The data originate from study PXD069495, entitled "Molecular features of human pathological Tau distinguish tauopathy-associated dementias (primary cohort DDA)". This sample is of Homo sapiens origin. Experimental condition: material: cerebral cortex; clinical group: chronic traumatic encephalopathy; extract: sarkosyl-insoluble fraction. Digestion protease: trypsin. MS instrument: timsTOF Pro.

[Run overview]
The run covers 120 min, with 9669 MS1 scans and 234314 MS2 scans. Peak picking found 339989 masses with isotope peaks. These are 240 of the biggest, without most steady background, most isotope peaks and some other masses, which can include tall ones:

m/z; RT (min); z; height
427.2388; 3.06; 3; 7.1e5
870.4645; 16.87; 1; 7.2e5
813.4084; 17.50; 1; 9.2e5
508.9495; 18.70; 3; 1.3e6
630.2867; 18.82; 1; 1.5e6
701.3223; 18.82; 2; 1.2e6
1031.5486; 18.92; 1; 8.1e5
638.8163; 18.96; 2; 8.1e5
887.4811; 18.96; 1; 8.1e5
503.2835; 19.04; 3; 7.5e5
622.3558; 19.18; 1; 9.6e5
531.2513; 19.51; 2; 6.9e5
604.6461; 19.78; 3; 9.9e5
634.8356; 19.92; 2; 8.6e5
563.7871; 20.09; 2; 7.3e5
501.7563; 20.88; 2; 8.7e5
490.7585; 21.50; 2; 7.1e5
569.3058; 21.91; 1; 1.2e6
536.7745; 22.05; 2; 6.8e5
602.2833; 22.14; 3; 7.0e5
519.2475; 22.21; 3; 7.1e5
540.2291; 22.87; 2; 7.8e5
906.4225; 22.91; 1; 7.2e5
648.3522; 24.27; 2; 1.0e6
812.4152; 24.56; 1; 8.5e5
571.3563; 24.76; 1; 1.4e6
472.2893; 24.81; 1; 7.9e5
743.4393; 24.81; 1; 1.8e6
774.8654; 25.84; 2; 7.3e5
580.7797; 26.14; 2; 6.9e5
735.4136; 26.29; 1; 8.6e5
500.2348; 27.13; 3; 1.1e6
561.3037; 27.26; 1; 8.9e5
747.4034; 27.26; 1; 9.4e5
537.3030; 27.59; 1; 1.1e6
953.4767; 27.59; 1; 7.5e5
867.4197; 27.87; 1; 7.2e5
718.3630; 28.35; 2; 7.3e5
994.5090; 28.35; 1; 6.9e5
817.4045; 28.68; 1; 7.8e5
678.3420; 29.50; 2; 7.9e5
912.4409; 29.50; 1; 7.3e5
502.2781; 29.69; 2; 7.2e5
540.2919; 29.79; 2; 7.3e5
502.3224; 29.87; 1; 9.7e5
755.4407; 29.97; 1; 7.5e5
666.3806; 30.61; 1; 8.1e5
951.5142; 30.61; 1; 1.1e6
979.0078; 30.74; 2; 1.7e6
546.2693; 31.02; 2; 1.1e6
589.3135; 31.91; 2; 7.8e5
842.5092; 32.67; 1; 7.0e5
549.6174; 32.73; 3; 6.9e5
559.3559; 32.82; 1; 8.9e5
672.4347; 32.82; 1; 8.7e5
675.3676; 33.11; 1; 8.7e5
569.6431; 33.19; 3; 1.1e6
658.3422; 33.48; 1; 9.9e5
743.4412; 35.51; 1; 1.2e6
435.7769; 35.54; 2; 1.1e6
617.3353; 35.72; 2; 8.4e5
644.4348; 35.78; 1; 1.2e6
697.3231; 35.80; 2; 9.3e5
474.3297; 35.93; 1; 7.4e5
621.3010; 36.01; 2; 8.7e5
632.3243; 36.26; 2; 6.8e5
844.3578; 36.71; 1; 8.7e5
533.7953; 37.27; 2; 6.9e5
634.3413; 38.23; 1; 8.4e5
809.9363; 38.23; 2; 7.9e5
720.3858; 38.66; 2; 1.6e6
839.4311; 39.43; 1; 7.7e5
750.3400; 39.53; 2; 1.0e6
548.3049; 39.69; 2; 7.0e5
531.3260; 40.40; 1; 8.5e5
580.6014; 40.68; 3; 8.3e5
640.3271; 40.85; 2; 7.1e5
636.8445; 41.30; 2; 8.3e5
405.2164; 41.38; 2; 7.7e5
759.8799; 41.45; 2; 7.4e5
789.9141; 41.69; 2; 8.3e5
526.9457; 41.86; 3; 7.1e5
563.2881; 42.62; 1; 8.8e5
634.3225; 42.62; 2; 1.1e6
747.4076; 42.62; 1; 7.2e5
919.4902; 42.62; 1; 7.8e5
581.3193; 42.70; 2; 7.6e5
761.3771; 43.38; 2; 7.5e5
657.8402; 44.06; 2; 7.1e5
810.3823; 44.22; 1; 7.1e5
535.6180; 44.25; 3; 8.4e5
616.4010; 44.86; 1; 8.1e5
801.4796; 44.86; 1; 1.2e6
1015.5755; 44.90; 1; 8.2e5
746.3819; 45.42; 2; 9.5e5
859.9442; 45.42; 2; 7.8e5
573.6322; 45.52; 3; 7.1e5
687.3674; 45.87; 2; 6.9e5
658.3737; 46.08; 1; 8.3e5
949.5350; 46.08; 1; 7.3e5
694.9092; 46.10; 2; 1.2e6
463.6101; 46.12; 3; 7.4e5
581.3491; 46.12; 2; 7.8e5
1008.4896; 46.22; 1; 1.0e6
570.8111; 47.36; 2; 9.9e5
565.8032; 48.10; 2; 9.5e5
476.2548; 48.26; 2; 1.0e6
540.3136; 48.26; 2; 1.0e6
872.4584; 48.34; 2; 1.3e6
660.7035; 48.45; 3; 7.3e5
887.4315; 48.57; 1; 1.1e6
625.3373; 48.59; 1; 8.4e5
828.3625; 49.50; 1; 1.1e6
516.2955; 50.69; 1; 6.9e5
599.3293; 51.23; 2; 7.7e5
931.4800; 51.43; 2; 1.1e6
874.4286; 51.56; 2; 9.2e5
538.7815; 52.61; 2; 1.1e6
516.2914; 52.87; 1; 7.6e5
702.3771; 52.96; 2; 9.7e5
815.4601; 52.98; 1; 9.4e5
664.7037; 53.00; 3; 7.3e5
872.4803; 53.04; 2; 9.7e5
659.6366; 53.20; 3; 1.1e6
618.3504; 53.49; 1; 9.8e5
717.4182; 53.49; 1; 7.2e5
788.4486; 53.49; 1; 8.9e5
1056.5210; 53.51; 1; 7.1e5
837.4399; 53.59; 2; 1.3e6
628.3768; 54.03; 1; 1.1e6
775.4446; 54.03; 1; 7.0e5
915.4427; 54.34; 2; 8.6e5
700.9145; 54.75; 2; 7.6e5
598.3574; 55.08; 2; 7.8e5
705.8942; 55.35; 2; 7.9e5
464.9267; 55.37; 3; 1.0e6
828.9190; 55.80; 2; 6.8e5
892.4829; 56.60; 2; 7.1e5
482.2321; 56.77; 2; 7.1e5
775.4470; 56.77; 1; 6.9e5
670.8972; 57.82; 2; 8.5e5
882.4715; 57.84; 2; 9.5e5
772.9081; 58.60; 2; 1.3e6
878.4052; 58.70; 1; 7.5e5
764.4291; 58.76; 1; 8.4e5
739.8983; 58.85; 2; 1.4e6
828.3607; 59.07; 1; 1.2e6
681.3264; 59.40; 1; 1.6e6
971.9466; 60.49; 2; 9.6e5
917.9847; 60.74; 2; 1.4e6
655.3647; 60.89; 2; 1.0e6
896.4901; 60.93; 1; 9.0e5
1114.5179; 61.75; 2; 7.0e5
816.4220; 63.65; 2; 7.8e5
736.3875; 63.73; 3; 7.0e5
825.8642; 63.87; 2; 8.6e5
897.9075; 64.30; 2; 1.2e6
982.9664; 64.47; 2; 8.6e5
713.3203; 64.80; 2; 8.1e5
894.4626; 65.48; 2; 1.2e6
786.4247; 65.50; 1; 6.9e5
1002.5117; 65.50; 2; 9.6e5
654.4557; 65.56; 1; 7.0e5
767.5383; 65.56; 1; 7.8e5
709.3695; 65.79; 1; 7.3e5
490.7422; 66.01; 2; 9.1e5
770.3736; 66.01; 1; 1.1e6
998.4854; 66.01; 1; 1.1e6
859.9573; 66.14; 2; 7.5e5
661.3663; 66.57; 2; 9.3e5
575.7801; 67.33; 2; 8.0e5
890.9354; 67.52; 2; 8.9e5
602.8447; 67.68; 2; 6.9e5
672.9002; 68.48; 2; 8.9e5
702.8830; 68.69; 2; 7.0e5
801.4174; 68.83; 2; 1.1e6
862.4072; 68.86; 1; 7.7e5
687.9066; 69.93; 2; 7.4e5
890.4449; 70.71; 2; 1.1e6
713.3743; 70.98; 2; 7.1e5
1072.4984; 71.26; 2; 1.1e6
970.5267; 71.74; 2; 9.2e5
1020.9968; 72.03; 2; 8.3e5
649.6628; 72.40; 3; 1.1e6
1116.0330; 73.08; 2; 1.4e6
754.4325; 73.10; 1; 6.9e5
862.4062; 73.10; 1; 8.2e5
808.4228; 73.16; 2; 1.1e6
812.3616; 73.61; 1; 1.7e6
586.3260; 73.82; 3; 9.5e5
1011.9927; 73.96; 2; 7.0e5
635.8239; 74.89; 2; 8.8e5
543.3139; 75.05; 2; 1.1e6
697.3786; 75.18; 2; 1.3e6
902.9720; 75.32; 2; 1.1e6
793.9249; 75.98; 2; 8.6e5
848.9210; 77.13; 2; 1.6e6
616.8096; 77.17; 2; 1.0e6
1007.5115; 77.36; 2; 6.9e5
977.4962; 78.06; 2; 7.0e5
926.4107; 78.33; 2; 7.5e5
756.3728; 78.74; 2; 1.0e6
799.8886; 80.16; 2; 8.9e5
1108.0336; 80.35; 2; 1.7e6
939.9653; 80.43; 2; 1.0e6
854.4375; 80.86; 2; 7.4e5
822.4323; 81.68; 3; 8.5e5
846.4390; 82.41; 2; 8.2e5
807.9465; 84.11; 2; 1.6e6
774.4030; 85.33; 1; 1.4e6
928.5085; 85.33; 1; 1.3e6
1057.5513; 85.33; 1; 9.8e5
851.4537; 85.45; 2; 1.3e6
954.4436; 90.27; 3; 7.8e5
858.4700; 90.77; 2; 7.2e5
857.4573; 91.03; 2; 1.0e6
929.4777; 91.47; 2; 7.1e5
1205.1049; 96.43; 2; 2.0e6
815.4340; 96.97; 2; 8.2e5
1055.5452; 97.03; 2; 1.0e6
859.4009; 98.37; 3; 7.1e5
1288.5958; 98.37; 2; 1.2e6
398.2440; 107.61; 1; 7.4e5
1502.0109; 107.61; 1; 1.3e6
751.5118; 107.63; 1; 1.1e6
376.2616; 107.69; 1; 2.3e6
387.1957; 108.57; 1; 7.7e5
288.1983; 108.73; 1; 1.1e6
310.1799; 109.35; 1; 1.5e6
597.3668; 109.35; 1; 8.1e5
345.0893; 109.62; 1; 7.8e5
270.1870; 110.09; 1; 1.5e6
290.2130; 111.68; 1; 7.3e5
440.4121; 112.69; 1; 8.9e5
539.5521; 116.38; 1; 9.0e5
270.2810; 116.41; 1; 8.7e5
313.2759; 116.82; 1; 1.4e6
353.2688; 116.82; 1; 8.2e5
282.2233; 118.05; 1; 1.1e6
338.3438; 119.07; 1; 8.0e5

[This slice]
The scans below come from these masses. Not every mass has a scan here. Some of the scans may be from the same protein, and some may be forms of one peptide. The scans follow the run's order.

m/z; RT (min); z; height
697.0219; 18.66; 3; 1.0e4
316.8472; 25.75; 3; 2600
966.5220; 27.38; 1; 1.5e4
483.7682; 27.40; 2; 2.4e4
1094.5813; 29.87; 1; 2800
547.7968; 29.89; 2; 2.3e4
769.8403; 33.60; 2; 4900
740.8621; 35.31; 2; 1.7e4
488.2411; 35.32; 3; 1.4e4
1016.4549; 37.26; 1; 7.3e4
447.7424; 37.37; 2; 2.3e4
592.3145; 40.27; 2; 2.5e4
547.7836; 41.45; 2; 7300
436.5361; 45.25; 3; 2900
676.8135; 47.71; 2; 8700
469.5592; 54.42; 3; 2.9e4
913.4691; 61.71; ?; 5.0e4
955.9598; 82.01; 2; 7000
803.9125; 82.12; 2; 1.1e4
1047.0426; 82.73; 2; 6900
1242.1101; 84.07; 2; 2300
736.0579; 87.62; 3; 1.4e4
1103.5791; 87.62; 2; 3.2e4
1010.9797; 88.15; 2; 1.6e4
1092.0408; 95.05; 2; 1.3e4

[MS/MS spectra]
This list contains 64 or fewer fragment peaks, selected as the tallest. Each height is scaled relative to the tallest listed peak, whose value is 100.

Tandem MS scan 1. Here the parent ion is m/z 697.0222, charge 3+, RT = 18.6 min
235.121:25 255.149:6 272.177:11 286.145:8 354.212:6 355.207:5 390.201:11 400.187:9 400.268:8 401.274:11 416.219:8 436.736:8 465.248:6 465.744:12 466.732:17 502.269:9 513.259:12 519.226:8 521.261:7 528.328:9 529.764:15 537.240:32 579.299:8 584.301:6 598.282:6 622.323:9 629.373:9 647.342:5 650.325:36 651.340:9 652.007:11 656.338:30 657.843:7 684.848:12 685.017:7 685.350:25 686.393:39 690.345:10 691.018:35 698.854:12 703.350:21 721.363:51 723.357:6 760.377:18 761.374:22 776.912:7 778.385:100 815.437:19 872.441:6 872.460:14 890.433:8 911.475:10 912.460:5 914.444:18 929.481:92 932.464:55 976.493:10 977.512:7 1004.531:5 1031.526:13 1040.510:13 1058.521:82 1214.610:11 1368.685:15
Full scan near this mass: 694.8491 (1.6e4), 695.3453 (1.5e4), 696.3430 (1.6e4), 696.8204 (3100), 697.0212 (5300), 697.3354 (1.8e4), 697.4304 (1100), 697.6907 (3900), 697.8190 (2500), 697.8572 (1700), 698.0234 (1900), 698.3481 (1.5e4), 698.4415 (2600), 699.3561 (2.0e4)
Fragment assignments:
272.177,y2
400.268,y3
528.328,y4
629.373,y5
686.393,y6
815.437,y7
872.460,y8
436.736,y8^2
929.481,y9
465.248,y9^2
1058.521,y10
529.764,y10^2
579.299,y11^2
1214.610,y12
656.338,y13^2
1368.685,y14
684.848,y14^2
776.912,y16^2
976.493,y20^2
235.121,b2
537.240,b5
650.325,b6
721.363,b7
778.385,b8
932.464,b10
466.732,b10^2
1031.526,b11
255.149,y2-NH3
911.475,y9-H2O
912.460,y9-NH3
1040.510,y10-H2O
521.261,y10-NH3^2
647.342,y13-H2O^2
519.226,b5-H2O
703.350,b7-H2O
760.377,b8-H2O
914.444,b10-H2O
691.018,precursor-H2O^3
354.212,internal-QKP
584.301,internal-PSSQLA
Peptide call: HPSSQLAGPGVEGGEGTQKPR
Conf.: 99%
Source protein: Proline-rich transmembrane protein 2 (PRRT2, Q7Z6L0)

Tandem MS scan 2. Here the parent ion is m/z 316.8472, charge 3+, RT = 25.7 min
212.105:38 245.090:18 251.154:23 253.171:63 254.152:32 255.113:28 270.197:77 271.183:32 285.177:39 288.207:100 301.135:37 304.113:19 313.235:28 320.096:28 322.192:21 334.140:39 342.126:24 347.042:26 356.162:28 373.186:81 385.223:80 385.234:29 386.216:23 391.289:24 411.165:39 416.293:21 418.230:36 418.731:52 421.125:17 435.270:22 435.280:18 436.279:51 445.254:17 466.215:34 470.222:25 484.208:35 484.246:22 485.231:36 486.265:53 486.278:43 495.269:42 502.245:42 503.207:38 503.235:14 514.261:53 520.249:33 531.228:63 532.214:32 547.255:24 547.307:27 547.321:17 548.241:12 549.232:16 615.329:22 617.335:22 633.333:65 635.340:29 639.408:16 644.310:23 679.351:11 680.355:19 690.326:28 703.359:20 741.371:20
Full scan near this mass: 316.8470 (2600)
Fragment assignments:
288.207,y2
435.270,y3
679.351,y5
418.230,y6^2
270.197,b2
385.223,b3
514.261,b4
271.183,y2-NH3
253.171,b2-NH3
644.310,b5-NH3
Peptide call: IRDEFLR
Conf.: 95%
Source protein: Guanine nucleotide-binding protein G(s) subunit alpha isoforms short (GNAS, P63092)

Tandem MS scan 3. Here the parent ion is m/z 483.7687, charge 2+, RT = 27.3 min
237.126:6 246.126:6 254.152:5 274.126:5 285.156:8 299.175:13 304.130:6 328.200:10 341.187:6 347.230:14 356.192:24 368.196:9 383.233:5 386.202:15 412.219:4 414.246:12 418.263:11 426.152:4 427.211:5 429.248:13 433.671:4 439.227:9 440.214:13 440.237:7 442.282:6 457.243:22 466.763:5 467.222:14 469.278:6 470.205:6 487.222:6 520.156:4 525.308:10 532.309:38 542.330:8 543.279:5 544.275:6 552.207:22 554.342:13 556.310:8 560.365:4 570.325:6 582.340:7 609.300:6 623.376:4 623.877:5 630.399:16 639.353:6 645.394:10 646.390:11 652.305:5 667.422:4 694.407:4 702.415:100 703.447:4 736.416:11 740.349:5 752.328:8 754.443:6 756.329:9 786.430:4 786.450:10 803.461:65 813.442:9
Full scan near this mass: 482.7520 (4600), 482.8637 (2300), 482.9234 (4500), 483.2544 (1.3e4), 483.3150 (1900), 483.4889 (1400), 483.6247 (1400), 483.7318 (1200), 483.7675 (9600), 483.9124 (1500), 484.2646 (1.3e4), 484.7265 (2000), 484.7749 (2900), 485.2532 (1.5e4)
Fragment assignments:
347.230,y3
418.263,y4
532.309,y5
645.394,y6
702.415,y7
803.461,y8
786.430,y8-NH3
304.130,b3-H2O
237.126,a2
285.156,internal-GIN
356.192,internal-GINA
386.202,internal-TGIN
Peptide call: YTGINAISK
Conf.: 99%
Source protein: Actin-related protein 3 (ACTR3, P61158)

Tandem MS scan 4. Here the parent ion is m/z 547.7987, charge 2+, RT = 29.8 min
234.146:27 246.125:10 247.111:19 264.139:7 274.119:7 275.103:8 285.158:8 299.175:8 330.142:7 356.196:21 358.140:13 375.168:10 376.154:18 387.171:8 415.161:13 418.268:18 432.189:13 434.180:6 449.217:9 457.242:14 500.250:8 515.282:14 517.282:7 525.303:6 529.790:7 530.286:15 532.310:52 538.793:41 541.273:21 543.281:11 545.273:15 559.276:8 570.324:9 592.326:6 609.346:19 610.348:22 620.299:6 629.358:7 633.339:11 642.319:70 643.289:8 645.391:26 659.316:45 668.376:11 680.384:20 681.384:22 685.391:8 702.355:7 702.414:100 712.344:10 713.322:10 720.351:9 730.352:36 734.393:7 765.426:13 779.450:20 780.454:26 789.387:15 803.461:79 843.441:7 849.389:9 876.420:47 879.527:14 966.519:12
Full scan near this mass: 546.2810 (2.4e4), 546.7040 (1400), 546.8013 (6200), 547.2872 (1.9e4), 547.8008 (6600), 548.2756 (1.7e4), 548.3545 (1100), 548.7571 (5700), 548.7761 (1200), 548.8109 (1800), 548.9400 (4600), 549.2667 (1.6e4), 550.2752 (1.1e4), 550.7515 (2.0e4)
Against scan 3, this peptide measures about 128.06 Da heavier. Shared peaks include that scan's y4, y5, y6, y7 and y8.
Fragment assignments:
234.146,y2
418.268,y4
532.310,y5
645.391,y6
702.414,y7
803.461,y8
966.519,y9
515.282,y5-NH3
685.391,y7-NH3
274.119,b2-H2O
275.103,b2-NH3
375.168,b3-H2O
376.154,b3-NH3
432.189,b4-H2O
545.273,b5-H2O
659.316,b6-H2O
730.352,b7-H2O
843.441,b8-H2O
264.139,a2
538.793,precursor-H2O^2
285.158,internal-GIN
Peptide call: QYTGINAISK
Conf.: 99%
Source protein: Actin-related protein 3 (ACTR3, P61158)

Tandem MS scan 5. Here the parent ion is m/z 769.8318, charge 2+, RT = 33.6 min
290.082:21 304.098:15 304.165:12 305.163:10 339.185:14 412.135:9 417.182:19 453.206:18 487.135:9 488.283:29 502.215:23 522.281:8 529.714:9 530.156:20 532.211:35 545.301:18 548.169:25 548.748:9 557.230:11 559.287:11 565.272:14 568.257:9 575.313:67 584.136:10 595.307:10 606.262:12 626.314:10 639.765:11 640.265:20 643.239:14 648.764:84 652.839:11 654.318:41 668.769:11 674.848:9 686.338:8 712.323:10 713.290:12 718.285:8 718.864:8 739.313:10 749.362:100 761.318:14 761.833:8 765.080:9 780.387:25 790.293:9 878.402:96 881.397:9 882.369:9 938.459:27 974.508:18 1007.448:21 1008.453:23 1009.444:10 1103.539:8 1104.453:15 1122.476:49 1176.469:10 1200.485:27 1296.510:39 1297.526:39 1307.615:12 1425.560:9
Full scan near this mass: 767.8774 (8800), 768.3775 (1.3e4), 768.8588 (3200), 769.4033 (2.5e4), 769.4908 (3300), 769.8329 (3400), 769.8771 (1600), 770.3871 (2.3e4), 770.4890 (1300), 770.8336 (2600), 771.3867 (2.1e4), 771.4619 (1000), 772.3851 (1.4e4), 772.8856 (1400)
Fragment assignments:
304.165,y2
488.283,y4
575.313,y5
749.362,y6
878.402,y7
1007.448,y8
1122.476,y9
1296.510,y10
648.764,y10^2
1425.560,y11
713.290,y11^2
417.182,b3
532.211,b4
790.293,b6
1104.453,y9-H2O
639.765,y10-H2O^2
643.239,b5-H2O
761.318,precursor-NH3^2
290.082,internal-C(+71.04)D
304.098,internal-EC(+71.04)
548.169,internal-EC(+71.04)DE
1008.453,y8 13C
Peptide call: LEC(+71.04)DEEC(+71.04)SALER
Conf.: 99%
Source protein: Transcriptional repressor NF-X1 (NFX1, Q12986)

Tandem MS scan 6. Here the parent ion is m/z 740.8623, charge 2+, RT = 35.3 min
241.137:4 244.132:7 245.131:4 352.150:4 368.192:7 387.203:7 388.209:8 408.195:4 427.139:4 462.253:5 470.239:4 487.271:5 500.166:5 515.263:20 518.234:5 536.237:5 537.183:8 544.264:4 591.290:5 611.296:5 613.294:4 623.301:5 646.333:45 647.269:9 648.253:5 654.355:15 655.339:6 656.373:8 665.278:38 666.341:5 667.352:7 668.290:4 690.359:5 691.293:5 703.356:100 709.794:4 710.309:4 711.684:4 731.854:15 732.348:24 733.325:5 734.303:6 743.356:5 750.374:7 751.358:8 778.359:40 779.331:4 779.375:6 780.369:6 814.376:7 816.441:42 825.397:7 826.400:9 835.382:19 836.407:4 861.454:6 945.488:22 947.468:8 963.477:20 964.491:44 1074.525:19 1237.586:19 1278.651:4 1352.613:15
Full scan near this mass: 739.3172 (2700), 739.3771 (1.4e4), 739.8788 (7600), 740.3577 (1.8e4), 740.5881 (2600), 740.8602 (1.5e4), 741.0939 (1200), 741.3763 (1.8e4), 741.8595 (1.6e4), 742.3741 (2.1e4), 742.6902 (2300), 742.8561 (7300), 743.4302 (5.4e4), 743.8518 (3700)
Fragment assignments:
462.253,y3
646.333,y5
703.356,y6
816.441,y7
945.488,y8
1074.525,y9
1237.586,y10
1352.613,y11
244.132,b2
536.237,b4
665.278,b5
778.359,b6
835.382,b7
668.290,y11-NH3^2
647.269,b5-H2O
648.253,b5-NH3
731.854,precursor-H2O^2
732.348,precursor-NH3^2
537.183,internal-DYEE
Peptide call: KDYEEIGPSIC(+71.04)R
Conf.: 99%
Source protein: Actin-related protein 3 (ACTR3, P61158)

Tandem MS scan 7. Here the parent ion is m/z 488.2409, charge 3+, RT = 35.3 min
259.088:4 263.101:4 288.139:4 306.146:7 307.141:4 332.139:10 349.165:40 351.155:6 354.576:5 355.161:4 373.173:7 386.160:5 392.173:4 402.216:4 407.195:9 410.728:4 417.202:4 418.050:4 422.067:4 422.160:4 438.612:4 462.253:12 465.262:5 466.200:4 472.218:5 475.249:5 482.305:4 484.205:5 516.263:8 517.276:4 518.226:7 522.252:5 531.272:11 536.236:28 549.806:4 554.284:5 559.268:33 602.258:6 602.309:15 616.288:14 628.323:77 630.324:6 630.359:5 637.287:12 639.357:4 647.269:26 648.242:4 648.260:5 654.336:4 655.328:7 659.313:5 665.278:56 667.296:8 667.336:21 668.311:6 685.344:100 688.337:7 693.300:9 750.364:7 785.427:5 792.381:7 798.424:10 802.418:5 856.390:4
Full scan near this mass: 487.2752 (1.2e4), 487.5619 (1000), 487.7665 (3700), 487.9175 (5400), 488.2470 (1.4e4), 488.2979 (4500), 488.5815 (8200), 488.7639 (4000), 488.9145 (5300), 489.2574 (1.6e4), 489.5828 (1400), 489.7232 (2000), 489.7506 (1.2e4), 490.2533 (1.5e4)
Against scan 6, the neutral mass is about 18.01 Da lighter. Shared peaks include that scan's b4, b5 and y3. Shifted by that mass: scan 6's y5 to 628.323, y6 to 685.344, y7 to 798.424.
Fragment assignments:
349.165,y2
462.253,y3
531.272,y4
628.323,y5
685.344,y6
798.424,y7
407.195,b3
536.236,b4
665.278,b5
332.139,y2-NH3
667.336,y6-H2O
518.226,b4-H2O
647.269,b5-H2O
637.287,a5
288.139,internal-IC(+71.04)
Peptide call: KDYEEIGPS(-18.01)IC(+71.04)R
Conf.: 90%
Source protein: Actin-related protein 3 (ACTR3, P61158)

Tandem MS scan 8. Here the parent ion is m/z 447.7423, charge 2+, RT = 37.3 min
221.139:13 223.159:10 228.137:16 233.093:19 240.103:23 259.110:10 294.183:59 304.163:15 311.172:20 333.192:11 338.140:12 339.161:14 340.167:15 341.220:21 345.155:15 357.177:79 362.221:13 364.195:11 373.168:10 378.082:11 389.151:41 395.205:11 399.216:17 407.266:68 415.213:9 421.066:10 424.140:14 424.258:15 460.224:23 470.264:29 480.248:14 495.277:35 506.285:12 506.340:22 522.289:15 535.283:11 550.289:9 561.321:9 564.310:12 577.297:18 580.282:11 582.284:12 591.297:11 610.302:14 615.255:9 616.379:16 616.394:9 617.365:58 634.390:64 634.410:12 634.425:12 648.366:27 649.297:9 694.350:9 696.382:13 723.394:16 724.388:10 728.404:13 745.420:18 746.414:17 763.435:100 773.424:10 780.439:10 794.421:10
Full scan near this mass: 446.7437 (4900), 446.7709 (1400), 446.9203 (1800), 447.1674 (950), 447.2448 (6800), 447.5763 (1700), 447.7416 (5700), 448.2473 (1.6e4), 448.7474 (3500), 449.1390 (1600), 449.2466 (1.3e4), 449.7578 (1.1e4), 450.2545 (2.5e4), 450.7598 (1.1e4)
Fragment assignments:
294.183,y2
407.266,y3
506.340,y4
634.390,y5
763.435,y6
389.151,b3
617.365,y5-NH3
745.420,y6-H2O
746.414,y6-NH3
233.093,a2
341.220,internal-QVI
357.177,internal-EQV
470.264,internal-EQVI
Peptide call: MEQVIFK
Conf.: 98%
Source protein: Actin-related protein 3 (ACTR3, P61158)

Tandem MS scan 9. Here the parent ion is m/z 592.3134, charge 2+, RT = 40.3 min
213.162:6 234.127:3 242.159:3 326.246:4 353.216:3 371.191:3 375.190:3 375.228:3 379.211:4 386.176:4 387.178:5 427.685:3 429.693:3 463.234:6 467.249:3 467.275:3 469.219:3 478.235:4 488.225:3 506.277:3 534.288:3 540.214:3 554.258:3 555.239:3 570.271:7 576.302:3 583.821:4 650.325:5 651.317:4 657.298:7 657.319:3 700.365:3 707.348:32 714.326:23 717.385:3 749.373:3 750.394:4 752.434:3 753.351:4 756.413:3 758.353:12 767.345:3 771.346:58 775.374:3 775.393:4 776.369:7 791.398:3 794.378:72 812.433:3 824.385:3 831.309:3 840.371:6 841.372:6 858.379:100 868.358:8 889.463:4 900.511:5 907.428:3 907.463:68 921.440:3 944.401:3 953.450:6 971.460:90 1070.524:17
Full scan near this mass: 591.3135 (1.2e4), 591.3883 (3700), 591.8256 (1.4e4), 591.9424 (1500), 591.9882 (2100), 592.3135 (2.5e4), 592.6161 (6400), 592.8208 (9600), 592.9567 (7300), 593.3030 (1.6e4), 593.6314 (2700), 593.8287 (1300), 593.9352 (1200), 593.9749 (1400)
Fragment assignments:
469.219,y3
570.271,y4
657.298,y5
714.326,y6
771.346,y7
386.176,y7^2
858.379,y8
429.693,y8^2
971.460,y9
1070.524,y10
213.162,b2
326.246,b3
650.325,y6-CH4SO
707.348,y7-CH4SO
794.378,y8-CH4SO
840.371,y8-H2O
907.463,y9-CH4SO
953.450,y9-H2O
841.372,y8-H2O 13C
Peptide call: IVLSGGSTM(+15.99)FR
Conf.: 99%
Source protein: Actin-related protein 3 (ACTR3, P61158)

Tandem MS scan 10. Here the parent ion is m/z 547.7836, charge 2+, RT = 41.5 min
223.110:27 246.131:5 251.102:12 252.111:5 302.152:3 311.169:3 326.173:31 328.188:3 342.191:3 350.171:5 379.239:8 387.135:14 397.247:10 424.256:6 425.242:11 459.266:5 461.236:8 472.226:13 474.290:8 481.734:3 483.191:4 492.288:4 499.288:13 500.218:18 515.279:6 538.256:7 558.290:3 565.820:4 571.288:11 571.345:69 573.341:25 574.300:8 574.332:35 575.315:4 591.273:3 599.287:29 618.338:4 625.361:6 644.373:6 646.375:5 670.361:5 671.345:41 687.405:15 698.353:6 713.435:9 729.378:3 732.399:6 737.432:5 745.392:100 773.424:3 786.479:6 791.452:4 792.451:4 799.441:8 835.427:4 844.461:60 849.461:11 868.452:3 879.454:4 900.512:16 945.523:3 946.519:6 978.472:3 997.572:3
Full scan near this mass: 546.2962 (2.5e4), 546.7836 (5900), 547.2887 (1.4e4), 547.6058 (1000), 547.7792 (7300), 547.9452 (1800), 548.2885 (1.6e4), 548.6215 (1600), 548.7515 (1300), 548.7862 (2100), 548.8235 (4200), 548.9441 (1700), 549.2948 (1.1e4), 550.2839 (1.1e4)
Fragment assignments:
474.290,y4
571.345,y5
745.392,y6
844.461,y7
251.102,b2
350.171,b3
223.110,a2
326.173,internal-PDL
328.188,internal-DLV
387.135,internal-C(+71.04)PD
425.242,internal-PDLV
500.218,internal-C(+71.04)PDL
Peptide call: SYVC(+71.04)PDLVK
Conf.: 98%
Source protein: Actin-related protein 3 (ACTR3, P61158)

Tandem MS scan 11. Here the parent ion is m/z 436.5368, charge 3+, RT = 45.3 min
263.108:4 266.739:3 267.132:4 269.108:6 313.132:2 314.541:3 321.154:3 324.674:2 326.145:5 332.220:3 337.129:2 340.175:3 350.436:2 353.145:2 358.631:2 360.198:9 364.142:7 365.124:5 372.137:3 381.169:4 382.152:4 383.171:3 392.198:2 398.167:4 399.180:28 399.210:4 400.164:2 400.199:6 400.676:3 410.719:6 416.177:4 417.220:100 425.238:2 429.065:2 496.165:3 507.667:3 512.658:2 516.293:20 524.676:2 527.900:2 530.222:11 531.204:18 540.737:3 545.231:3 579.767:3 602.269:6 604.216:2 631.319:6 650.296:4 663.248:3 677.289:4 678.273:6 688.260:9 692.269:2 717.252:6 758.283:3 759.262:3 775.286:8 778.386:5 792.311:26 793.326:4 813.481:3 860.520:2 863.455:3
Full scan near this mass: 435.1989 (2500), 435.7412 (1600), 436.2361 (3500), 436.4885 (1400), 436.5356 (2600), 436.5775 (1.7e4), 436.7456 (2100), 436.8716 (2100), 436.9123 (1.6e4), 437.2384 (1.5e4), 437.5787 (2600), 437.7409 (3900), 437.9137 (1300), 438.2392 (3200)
Fragment assignments:
360.198,y3
417.220,y4
516.293,y5
631.319,y6
778.386,y7
399.180,b3
530.222,b4
677.289,b5
792.311,b6
399.210,y4-H2O
400.199,y4-NH3
381.169,b3-H2O
382.152,b3-NH3
775.286,b6-NH3
269.108,internal-HM
416.177,internal-FHM
531.204,internal-HMFD
Peptide call: NFHMFDVGGQR
Conf.: 99%
Source protein: Guanine nucleotide-binding protein G(s) subunit alpha isoforms short (GNAS, P63092) (or a close relative)

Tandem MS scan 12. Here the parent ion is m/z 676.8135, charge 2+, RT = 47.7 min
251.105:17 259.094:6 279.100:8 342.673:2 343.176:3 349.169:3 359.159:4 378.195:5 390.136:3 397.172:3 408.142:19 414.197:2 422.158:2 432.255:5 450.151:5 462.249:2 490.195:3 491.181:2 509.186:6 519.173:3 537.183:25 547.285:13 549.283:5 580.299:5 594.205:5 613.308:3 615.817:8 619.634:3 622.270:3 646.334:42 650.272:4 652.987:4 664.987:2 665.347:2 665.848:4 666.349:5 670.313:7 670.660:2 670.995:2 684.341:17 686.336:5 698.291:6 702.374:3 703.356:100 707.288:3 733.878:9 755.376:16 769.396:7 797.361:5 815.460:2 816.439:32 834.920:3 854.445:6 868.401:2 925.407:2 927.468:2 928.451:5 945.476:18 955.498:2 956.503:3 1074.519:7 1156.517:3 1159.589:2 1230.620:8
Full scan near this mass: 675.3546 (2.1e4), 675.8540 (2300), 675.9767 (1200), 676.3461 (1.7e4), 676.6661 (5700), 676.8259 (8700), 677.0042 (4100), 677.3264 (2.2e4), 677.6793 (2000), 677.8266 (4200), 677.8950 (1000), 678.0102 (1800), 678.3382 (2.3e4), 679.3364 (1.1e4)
Compared with scan 6, the neutral mass is about 128.10 Da lighter. Shared peaks include scan 6's y3, y5, y6, y7, y8 and y9. Shifted by that mass: that scan's b4 to 408.142 (b3 here), b5 to 537.183 (b4 here), b6 to 650.272 (b5 here), b7 to 707.288 (b6 here).
Fragment assignments:
349.169,y2
462.249,y3
549.283,y4
646.334,y5
703.356,y6
816.439,y7
945.476,y8
1074.519,y9
279.100,b2
408.142,b3
537.183,b4
650.272,b5
707.288,b6
686.336,y6-NH3
343.176,y6-H2O^2
927.468,y8-H2O
928.451,y8-NH3
390.136,b3-H2O
519.173,b4-H2O
251.105,a2
509.186,a4
622.270,a5
259.094,internal-EE
422.158,internal-YEE
Peptide call: DYEEIGPSIC(+71.04)R
Conf.: 99%
Source protein: Actin-related protein 3 (ACTR3, P61158)

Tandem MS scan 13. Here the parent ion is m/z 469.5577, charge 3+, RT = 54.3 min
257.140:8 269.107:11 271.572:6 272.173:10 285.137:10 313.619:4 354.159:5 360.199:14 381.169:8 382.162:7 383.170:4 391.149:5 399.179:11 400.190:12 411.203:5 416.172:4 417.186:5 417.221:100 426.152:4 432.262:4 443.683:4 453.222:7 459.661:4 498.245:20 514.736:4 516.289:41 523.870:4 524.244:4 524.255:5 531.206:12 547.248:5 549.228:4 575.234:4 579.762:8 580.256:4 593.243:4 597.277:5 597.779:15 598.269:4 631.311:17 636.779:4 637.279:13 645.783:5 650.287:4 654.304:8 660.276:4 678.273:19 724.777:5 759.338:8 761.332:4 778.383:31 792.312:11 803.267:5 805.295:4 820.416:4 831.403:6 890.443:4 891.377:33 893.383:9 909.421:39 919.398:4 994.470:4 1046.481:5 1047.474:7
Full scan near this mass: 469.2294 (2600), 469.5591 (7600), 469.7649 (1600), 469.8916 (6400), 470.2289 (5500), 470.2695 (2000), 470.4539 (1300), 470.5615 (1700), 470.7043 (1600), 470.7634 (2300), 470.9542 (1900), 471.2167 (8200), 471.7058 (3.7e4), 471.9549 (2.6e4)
Against scan 11, this peptide measures about 99.06 Da heavier. Shared peaks include scan 11's y3, y4, y5, y6 and y7. Moved by the same mass: that scan's b3 to 498.245 (b4 here), b6 to 891.377 (b7 here).
Fragment assignments:
360.199,y3
417.221,y4
516.289,y5
631.311,y6
778.383,y7
909.421,y8
1046.481,y9
597.277,y10^2
654.304,y11^2
498.245,b4
891.377,b7
1047.474,b9
524.244,b9^2
400.190,y4-NH3
514.736,y9-H2O^2
645.783,y11-NH3^2
759.338,b6-NH3
257.140,internal-FH-CO
269.107,internal-HM
285.137,internal-FH
399.179,internal-NFH
416.172,internal-FHM
Peptide call: VNFHMFDVGGQR
Conf.: 99%
Source protein: Guanine nucleotide-binding protein G(s) subunit alpha isoforms short (GNAS, P63092) (or a close relative)

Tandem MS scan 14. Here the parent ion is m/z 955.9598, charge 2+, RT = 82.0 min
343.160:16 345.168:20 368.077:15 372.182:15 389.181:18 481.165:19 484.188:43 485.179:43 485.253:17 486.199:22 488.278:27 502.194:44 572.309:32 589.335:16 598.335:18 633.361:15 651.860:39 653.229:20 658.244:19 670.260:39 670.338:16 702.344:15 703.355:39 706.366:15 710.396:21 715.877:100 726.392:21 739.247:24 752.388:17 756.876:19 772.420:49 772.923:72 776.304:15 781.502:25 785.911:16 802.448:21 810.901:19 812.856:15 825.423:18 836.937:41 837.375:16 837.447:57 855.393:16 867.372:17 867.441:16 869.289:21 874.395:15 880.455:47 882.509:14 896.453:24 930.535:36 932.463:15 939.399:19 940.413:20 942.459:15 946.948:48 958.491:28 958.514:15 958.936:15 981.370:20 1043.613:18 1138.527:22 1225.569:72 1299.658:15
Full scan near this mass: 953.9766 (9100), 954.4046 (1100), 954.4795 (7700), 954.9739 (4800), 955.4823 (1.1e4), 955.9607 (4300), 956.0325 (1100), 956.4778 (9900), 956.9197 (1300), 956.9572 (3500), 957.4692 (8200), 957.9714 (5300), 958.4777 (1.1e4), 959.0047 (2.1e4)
Fragment assignments:
488.278,y4
589.335,y5
802.448,y7
930.535,y8
1043.613,y9
715.877,y12^2
772.420,y13^2
836.937,y14^2
880.455,y15^2
368.077,b3
481.165,b4
739.247,b6
981.370,b8
572.309,y5-NH3
874.395,b15-NH3^2
946.948,precursor-H2O^2
772.923,y13^2 13C
Peptide call: C(+47.98)SELEEELKNVTNNLK
Conf.: 90%
Source protein: Tropomyosin alpha-3 chain (TPM3, P06753)

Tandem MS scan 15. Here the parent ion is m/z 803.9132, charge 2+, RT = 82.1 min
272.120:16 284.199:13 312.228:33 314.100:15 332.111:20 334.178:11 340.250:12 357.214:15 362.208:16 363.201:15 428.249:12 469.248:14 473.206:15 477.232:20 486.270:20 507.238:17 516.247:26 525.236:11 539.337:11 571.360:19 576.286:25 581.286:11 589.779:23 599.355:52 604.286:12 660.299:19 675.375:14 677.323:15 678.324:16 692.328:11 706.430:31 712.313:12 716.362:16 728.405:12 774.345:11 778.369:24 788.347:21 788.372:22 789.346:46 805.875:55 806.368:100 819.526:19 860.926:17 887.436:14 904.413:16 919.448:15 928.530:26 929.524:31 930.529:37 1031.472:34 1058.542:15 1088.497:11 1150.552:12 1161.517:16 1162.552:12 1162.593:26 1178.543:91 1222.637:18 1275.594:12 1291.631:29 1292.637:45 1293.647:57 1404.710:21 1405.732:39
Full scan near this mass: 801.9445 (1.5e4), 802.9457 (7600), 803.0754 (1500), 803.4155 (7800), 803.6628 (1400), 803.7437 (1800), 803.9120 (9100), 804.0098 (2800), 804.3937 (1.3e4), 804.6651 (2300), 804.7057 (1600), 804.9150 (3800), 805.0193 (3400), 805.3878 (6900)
Fragment assignments:
334.178,b3
576.286,b6
677.323,b7
806.368,b8
1031.472,b10
1178.543,b11
1291.631,b12
1404.710,b13
660.299,b7-NH3
788.347,b8-H2O
789.346,b8-NH3
1161.517,b11-NH3
778.369,a8
1150.552,a11
486.270,internal-PQFI
599.355,internal-PQFII
1292.637,b12 13C
1293.647,b12 13C2
Peptide call: LGYAGNTEPQFIIPS
Conf.: 99%
Source protein: Actin-related protein 3 (ACTR3, P61158) (or a close relative)

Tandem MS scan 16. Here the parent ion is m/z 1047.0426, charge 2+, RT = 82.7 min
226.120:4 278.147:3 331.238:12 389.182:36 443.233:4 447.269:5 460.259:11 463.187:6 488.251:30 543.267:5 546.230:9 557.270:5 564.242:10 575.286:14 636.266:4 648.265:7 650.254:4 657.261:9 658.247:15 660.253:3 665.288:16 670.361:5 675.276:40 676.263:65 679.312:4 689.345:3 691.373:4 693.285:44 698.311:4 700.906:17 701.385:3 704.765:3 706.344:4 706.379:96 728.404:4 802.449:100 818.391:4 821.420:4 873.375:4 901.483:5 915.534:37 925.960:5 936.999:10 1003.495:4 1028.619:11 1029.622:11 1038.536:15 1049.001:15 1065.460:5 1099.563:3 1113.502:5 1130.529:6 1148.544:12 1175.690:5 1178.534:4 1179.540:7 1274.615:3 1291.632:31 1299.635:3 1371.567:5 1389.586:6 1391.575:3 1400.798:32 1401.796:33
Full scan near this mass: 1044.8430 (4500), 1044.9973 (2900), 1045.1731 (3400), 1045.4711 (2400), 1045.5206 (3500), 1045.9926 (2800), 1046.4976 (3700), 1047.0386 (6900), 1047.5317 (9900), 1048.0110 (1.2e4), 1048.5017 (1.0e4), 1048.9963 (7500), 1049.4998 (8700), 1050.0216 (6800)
Fragment assignments:
331.238,y3
802.449,y7
915.534,y8
1028.619,y9
1175.690,y10
1400.798,y12
700.906,y12^2
901.483,y16^2
936.999,y17^2
564.242,b6
693.285,b7
1065.460,b10
1291.632,b12
546.230,b6-H2O
675.276,b7-H2O
676.263,b7-NH3
1274.615,b12-NH3
665.288,a7
1038.536,precursor-NH3^2
226.120,internal-PQ
1029.622,y9 13C
1401.796,y12 13C
Peptide call: GYAGNTEPQFIIPSC(+71.04)IAIK
Conf.: 99%
Source protein: Actin-related protein 3 (ACTR3, P61158)

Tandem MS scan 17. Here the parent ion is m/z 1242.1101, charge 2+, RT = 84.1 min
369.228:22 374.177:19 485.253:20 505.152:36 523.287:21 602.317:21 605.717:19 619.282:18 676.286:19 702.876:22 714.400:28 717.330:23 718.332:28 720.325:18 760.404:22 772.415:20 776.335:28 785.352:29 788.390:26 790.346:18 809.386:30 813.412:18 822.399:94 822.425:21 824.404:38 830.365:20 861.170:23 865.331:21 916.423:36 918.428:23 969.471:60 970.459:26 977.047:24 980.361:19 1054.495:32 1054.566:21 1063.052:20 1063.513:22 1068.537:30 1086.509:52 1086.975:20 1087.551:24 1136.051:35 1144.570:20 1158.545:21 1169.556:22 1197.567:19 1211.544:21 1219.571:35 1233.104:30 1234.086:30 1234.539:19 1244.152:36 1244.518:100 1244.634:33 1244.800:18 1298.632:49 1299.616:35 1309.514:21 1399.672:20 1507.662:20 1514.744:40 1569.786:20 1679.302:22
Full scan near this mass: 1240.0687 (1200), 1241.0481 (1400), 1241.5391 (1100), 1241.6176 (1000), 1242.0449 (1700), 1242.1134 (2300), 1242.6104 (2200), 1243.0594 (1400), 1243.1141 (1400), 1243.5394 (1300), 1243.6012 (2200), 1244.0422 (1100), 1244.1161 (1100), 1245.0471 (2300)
Fragment assignments:
523.287,y4
822.399,y7
969.471,y8
1068.537,y9
1197.567,y10
1298.632,y11
717.330,b7
916.423,b9
1086.509,b11
1514.744,b15
1233.104,precursor-H2O^2
Peptide call: LTAGEAC(+71.04)AQGLVTEVFPDSTFQK
Conf.: 90%
Source protein: Enoyl-CoA delta isomerase 2 (ECI2, O75521)

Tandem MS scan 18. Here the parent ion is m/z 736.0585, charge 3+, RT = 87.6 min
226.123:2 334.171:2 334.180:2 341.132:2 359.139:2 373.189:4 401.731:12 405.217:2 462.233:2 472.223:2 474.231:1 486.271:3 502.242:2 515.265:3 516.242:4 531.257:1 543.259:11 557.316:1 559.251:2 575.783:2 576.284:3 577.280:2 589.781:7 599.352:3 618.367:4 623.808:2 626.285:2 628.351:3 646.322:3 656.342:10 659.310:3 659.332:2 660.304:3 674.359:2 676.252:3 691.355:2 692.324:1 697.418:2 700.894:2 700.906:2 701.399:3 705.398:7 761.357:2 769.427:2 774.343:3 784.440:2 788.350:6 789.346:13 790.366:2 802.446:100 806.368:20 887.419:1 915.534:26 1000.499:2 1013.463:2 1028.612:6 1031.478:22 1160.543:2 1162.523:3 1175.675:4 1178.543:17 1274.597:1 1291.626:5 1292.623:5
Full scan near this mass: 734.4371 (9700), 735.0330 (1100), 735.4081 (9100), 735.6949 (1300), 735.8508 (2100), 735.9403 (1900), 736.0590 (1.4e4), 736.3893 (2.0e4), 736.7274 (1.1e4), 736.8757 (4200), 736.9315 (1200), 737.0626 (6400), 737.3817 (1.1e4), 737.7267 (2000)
Compared with scan 16, the neutral mass is about 113.08 Da heavier. Shared peaks include scan 16's y7, y8, y9, y10 and y12^2. Moved by the same mass: that scan's b7 to 806.368 (b8 here), b10 to 1178.543 (b11 here).
Fragment assignments:
618.367,y5
705.398,y6
802.446,y7
401.731,y7^2
915.534,y8
1028.612,y9
1175.675,y10
700.906,y12^2
334.180,b3
405.217,b4
462.233,b5
576.284,b6
806.368,b8
1031.478,b10
1178.543,b11
1291.626,b12
784.440,y7-H2O
559.251,b6-NH3
659.310,b7-H2O
660.304,b7-NH3
788.350,b8-H2O
789.346,b8-NH3
1013.463,b10-H2O
1160.543,b11-H2O
1274.597,b12-NH3
359.139,internal-PSC(+71.04)
373.189,internal-PQF
472.223,internal-IPSC(+71.04)
486.271,internal-PQFI
543.259,internal-PSC(+71.04)IA
599.352,internal-PQFII
656.342,internal-PSC(+71.04)IAI
1292.623,b12 13C
Peptide call: LGYAGNTEPQFIIPSC(+71.04)IAIK
Conf.: 99%
Source protein: Actin-related protein 3 (ACTR3, P61158)

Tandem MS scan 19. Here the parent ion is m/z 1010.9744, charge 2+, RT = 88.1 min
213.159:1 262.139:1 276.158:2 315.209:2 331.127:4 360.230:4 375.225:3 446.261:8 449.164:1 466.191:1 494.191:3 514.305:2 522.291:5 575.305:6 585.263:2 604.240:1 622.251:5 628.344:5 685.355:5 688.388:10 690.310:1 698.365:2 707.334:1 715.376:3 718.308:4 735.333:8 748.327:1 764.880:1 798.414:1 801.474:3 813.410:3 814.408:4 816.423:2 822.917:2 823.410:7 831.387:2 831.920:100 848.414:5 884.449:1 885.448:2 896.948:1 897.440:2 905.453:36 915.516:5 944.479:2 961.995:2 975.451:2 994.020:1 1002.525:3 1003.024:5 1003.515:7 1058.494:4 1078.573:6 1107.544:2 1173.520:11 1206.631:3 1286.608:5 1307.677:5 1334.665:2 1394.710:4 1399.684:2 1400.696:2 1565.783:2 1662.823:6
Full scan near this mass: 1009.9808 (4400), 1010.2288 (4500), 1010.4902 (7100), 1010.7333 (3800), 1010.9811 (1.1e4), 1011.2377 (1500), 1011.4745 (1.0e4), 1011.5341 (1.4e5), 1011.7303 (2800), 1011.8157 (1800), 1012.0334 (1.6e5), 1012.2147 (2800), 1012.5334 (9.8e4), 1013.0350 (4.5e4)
Fragment assignments:
262.139,y2
375.225,y3
522.291,y4
685.355,y5
813.410,y6
884.449,y7
1058.494,y8
1173.520,y9
1286.608,y10
1399.684,y11
331.127,b3
494.191,b4
622.251,b5
735.333,b6
848.414,b7
604.240,b5-H2O
718.308,b6-NH3
831.387,b7-NH3
466.191,a4
707.334,a6
1400.696,y11 13C
Peptide call: SNEYQLIDC(+71.04)AQYFLDK
Conf.: 99%
Source protein: Guanine nucleotide-binding protein G(s) subunit alpha isoforms short (GNAS, P63092)
Apparently also in the isolation window: VLFPGNSTQYNILEGLEK, 2+, precursor 1011.53. Ions: b2 213.159, b3 360.230, y4 446.261, b5 514.305, y5 575.305, b6 628.344, y6 688.388, b7 715.376, y7 801.474, b8 816.423, y8 915.516, b9 944.479, y9 1078.573, b10 1107.544, y10 1206.631, y11 1307.677, b12 1334.665, y12 1394.710, y14 1565.783, y15 1662.823

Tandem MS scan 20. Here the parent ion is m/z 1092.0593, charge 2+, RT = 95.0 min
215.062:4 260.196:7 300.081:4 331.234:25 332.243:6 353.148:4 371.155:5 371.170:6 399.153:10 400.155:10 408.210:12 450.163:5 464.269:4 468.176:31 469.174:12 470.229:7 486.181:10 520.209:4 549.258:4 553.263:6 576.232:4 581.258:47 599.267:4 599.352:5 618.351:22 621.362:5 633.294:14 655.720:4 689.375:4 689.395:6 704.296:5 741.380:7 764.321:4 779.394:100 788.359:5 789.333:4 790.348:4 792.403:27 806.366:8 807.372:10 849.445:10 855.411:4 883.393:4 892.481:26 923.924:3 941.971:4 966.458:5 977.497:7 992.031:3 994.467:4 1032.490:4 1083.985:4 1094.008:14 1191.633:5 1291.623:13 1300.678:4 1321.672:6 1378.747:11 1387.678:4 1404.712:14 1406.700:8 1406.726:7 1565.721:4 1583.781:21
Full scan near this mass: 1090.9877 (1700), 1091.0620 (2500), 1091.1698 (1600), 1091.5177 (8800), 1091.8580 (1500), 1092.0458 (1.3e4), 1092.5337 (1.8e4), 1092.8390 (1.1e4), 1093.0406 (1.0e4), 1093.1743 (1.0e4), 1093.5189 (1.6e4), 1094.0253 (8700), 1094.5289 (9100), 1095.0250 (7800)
Fragment assignments:
260.196,y2
331.234,y3
779.394,y7
892.481,y8
689.375,y12^2
806.366,b8
1291.623,b12
1404.712,b13
788.359,b8-H2O
789.333,b8-NH3
1387.678,b13-NH3
520.209,internal-PSC(+47.98)IA
599.352,internal-PQFII
633.294,internal-PSC(+47.98)IAI
Peptide call: LGYAGNTEPQFIIPSC(+47.98)IAIK
Conf.: 30%
Source protein: Actin-related protein 3 (ACTR3, P61158), if the peptide is right

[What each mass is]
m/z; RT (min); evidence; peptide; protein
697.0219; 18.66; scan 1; HPSSQLAGPGVEGGEGTQKPR; PRRT2
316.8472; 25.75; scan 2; IRDEFLR; GNAS
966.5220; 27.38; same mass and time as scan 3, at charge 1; YTGINAISK; ACTR3
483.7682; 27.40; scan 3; YTGINAISK; ACTR3
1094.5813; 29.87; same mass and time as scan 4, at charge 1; QYTGINAISK; ACTR3
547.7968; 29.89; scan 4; QYTGINAISK; ACTR3
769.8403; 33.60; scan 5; LEC(+71.04)DEEC(+71.04)SALER; NFX1
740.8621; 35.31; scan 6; KDYEEIGPSIC(+71.04)R; ACTR3
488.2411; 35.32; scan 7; KDYEEIGPS(-18.01)IC(+71.04)R; ACTR3
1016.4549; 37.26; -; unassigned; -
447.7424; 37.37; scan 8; MEQVIFK; ACTR3
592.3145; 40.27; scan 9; IVLSGGSTM(+15.99)FR; ACTR3
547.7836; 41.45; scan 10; SYVC(+71.04)PDLVK; ACTR3
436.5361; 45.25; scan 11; NFHMFDVGGQR; GNAS (or a close relative)
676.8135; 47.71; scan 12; DYEEIGPSIC(+71.04)R; ACTR3
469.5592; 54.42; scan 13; VNFHMFDVGGQR; GNAS (or a close relative)
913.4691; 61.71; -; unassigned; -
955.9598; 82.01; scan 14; C(+47.98)SELEEELKNVTNNLK; TPM3
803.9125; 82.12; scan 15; LGYAGNTEPQFIIPS; ACTR3 (or a close relative)
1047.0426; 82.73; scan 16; GYAGNTEPQFIIPSC(+71.04)IAIK; ACTR3
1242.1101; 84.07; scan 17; LTAGEAC(+71.04)AQGLVTEVFPDSTFQK; ECI2
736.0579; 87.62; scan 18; LGYAGNTEPQFIIPSC(+71.04)IAIK; ACTR3
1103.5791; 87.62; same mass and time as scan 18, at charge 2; LGYAGNTEPQFIIPSC(+71.04)IAIK; ACTR3
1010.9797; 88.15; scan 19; SNEYQLIDC(+71.04)AQYFLDK; GNAS
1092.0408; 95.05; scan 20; LGYAGNTEPQFIIPSC(+47.98)IAIK (only a guess); ACTR3, if the peptide is right

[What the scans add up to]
- Scans 2, 11, 13 and 19: 4 peptides of Guanine nucleotide-binding protein G(s) subunit alpha isoforms short (GNAS, P63092). These scans cover residues 166-181, 217-228 and 341-347 of its 394 residues. 2 of the peptides could also come from a close relative.
- Scans 3, 4, 6, 7, 8, 9, 10, 12, 15, 16 and 18: 10 peptides of Actin-related protein 3 (ACTR3, P61158). These scans cover residues 19-38, 93-99, 232-240, 255-264, 319-329 and 398-409 of its 418 residues. 1 of the peptides could also come from a close relative. Scan 20 may belong here too.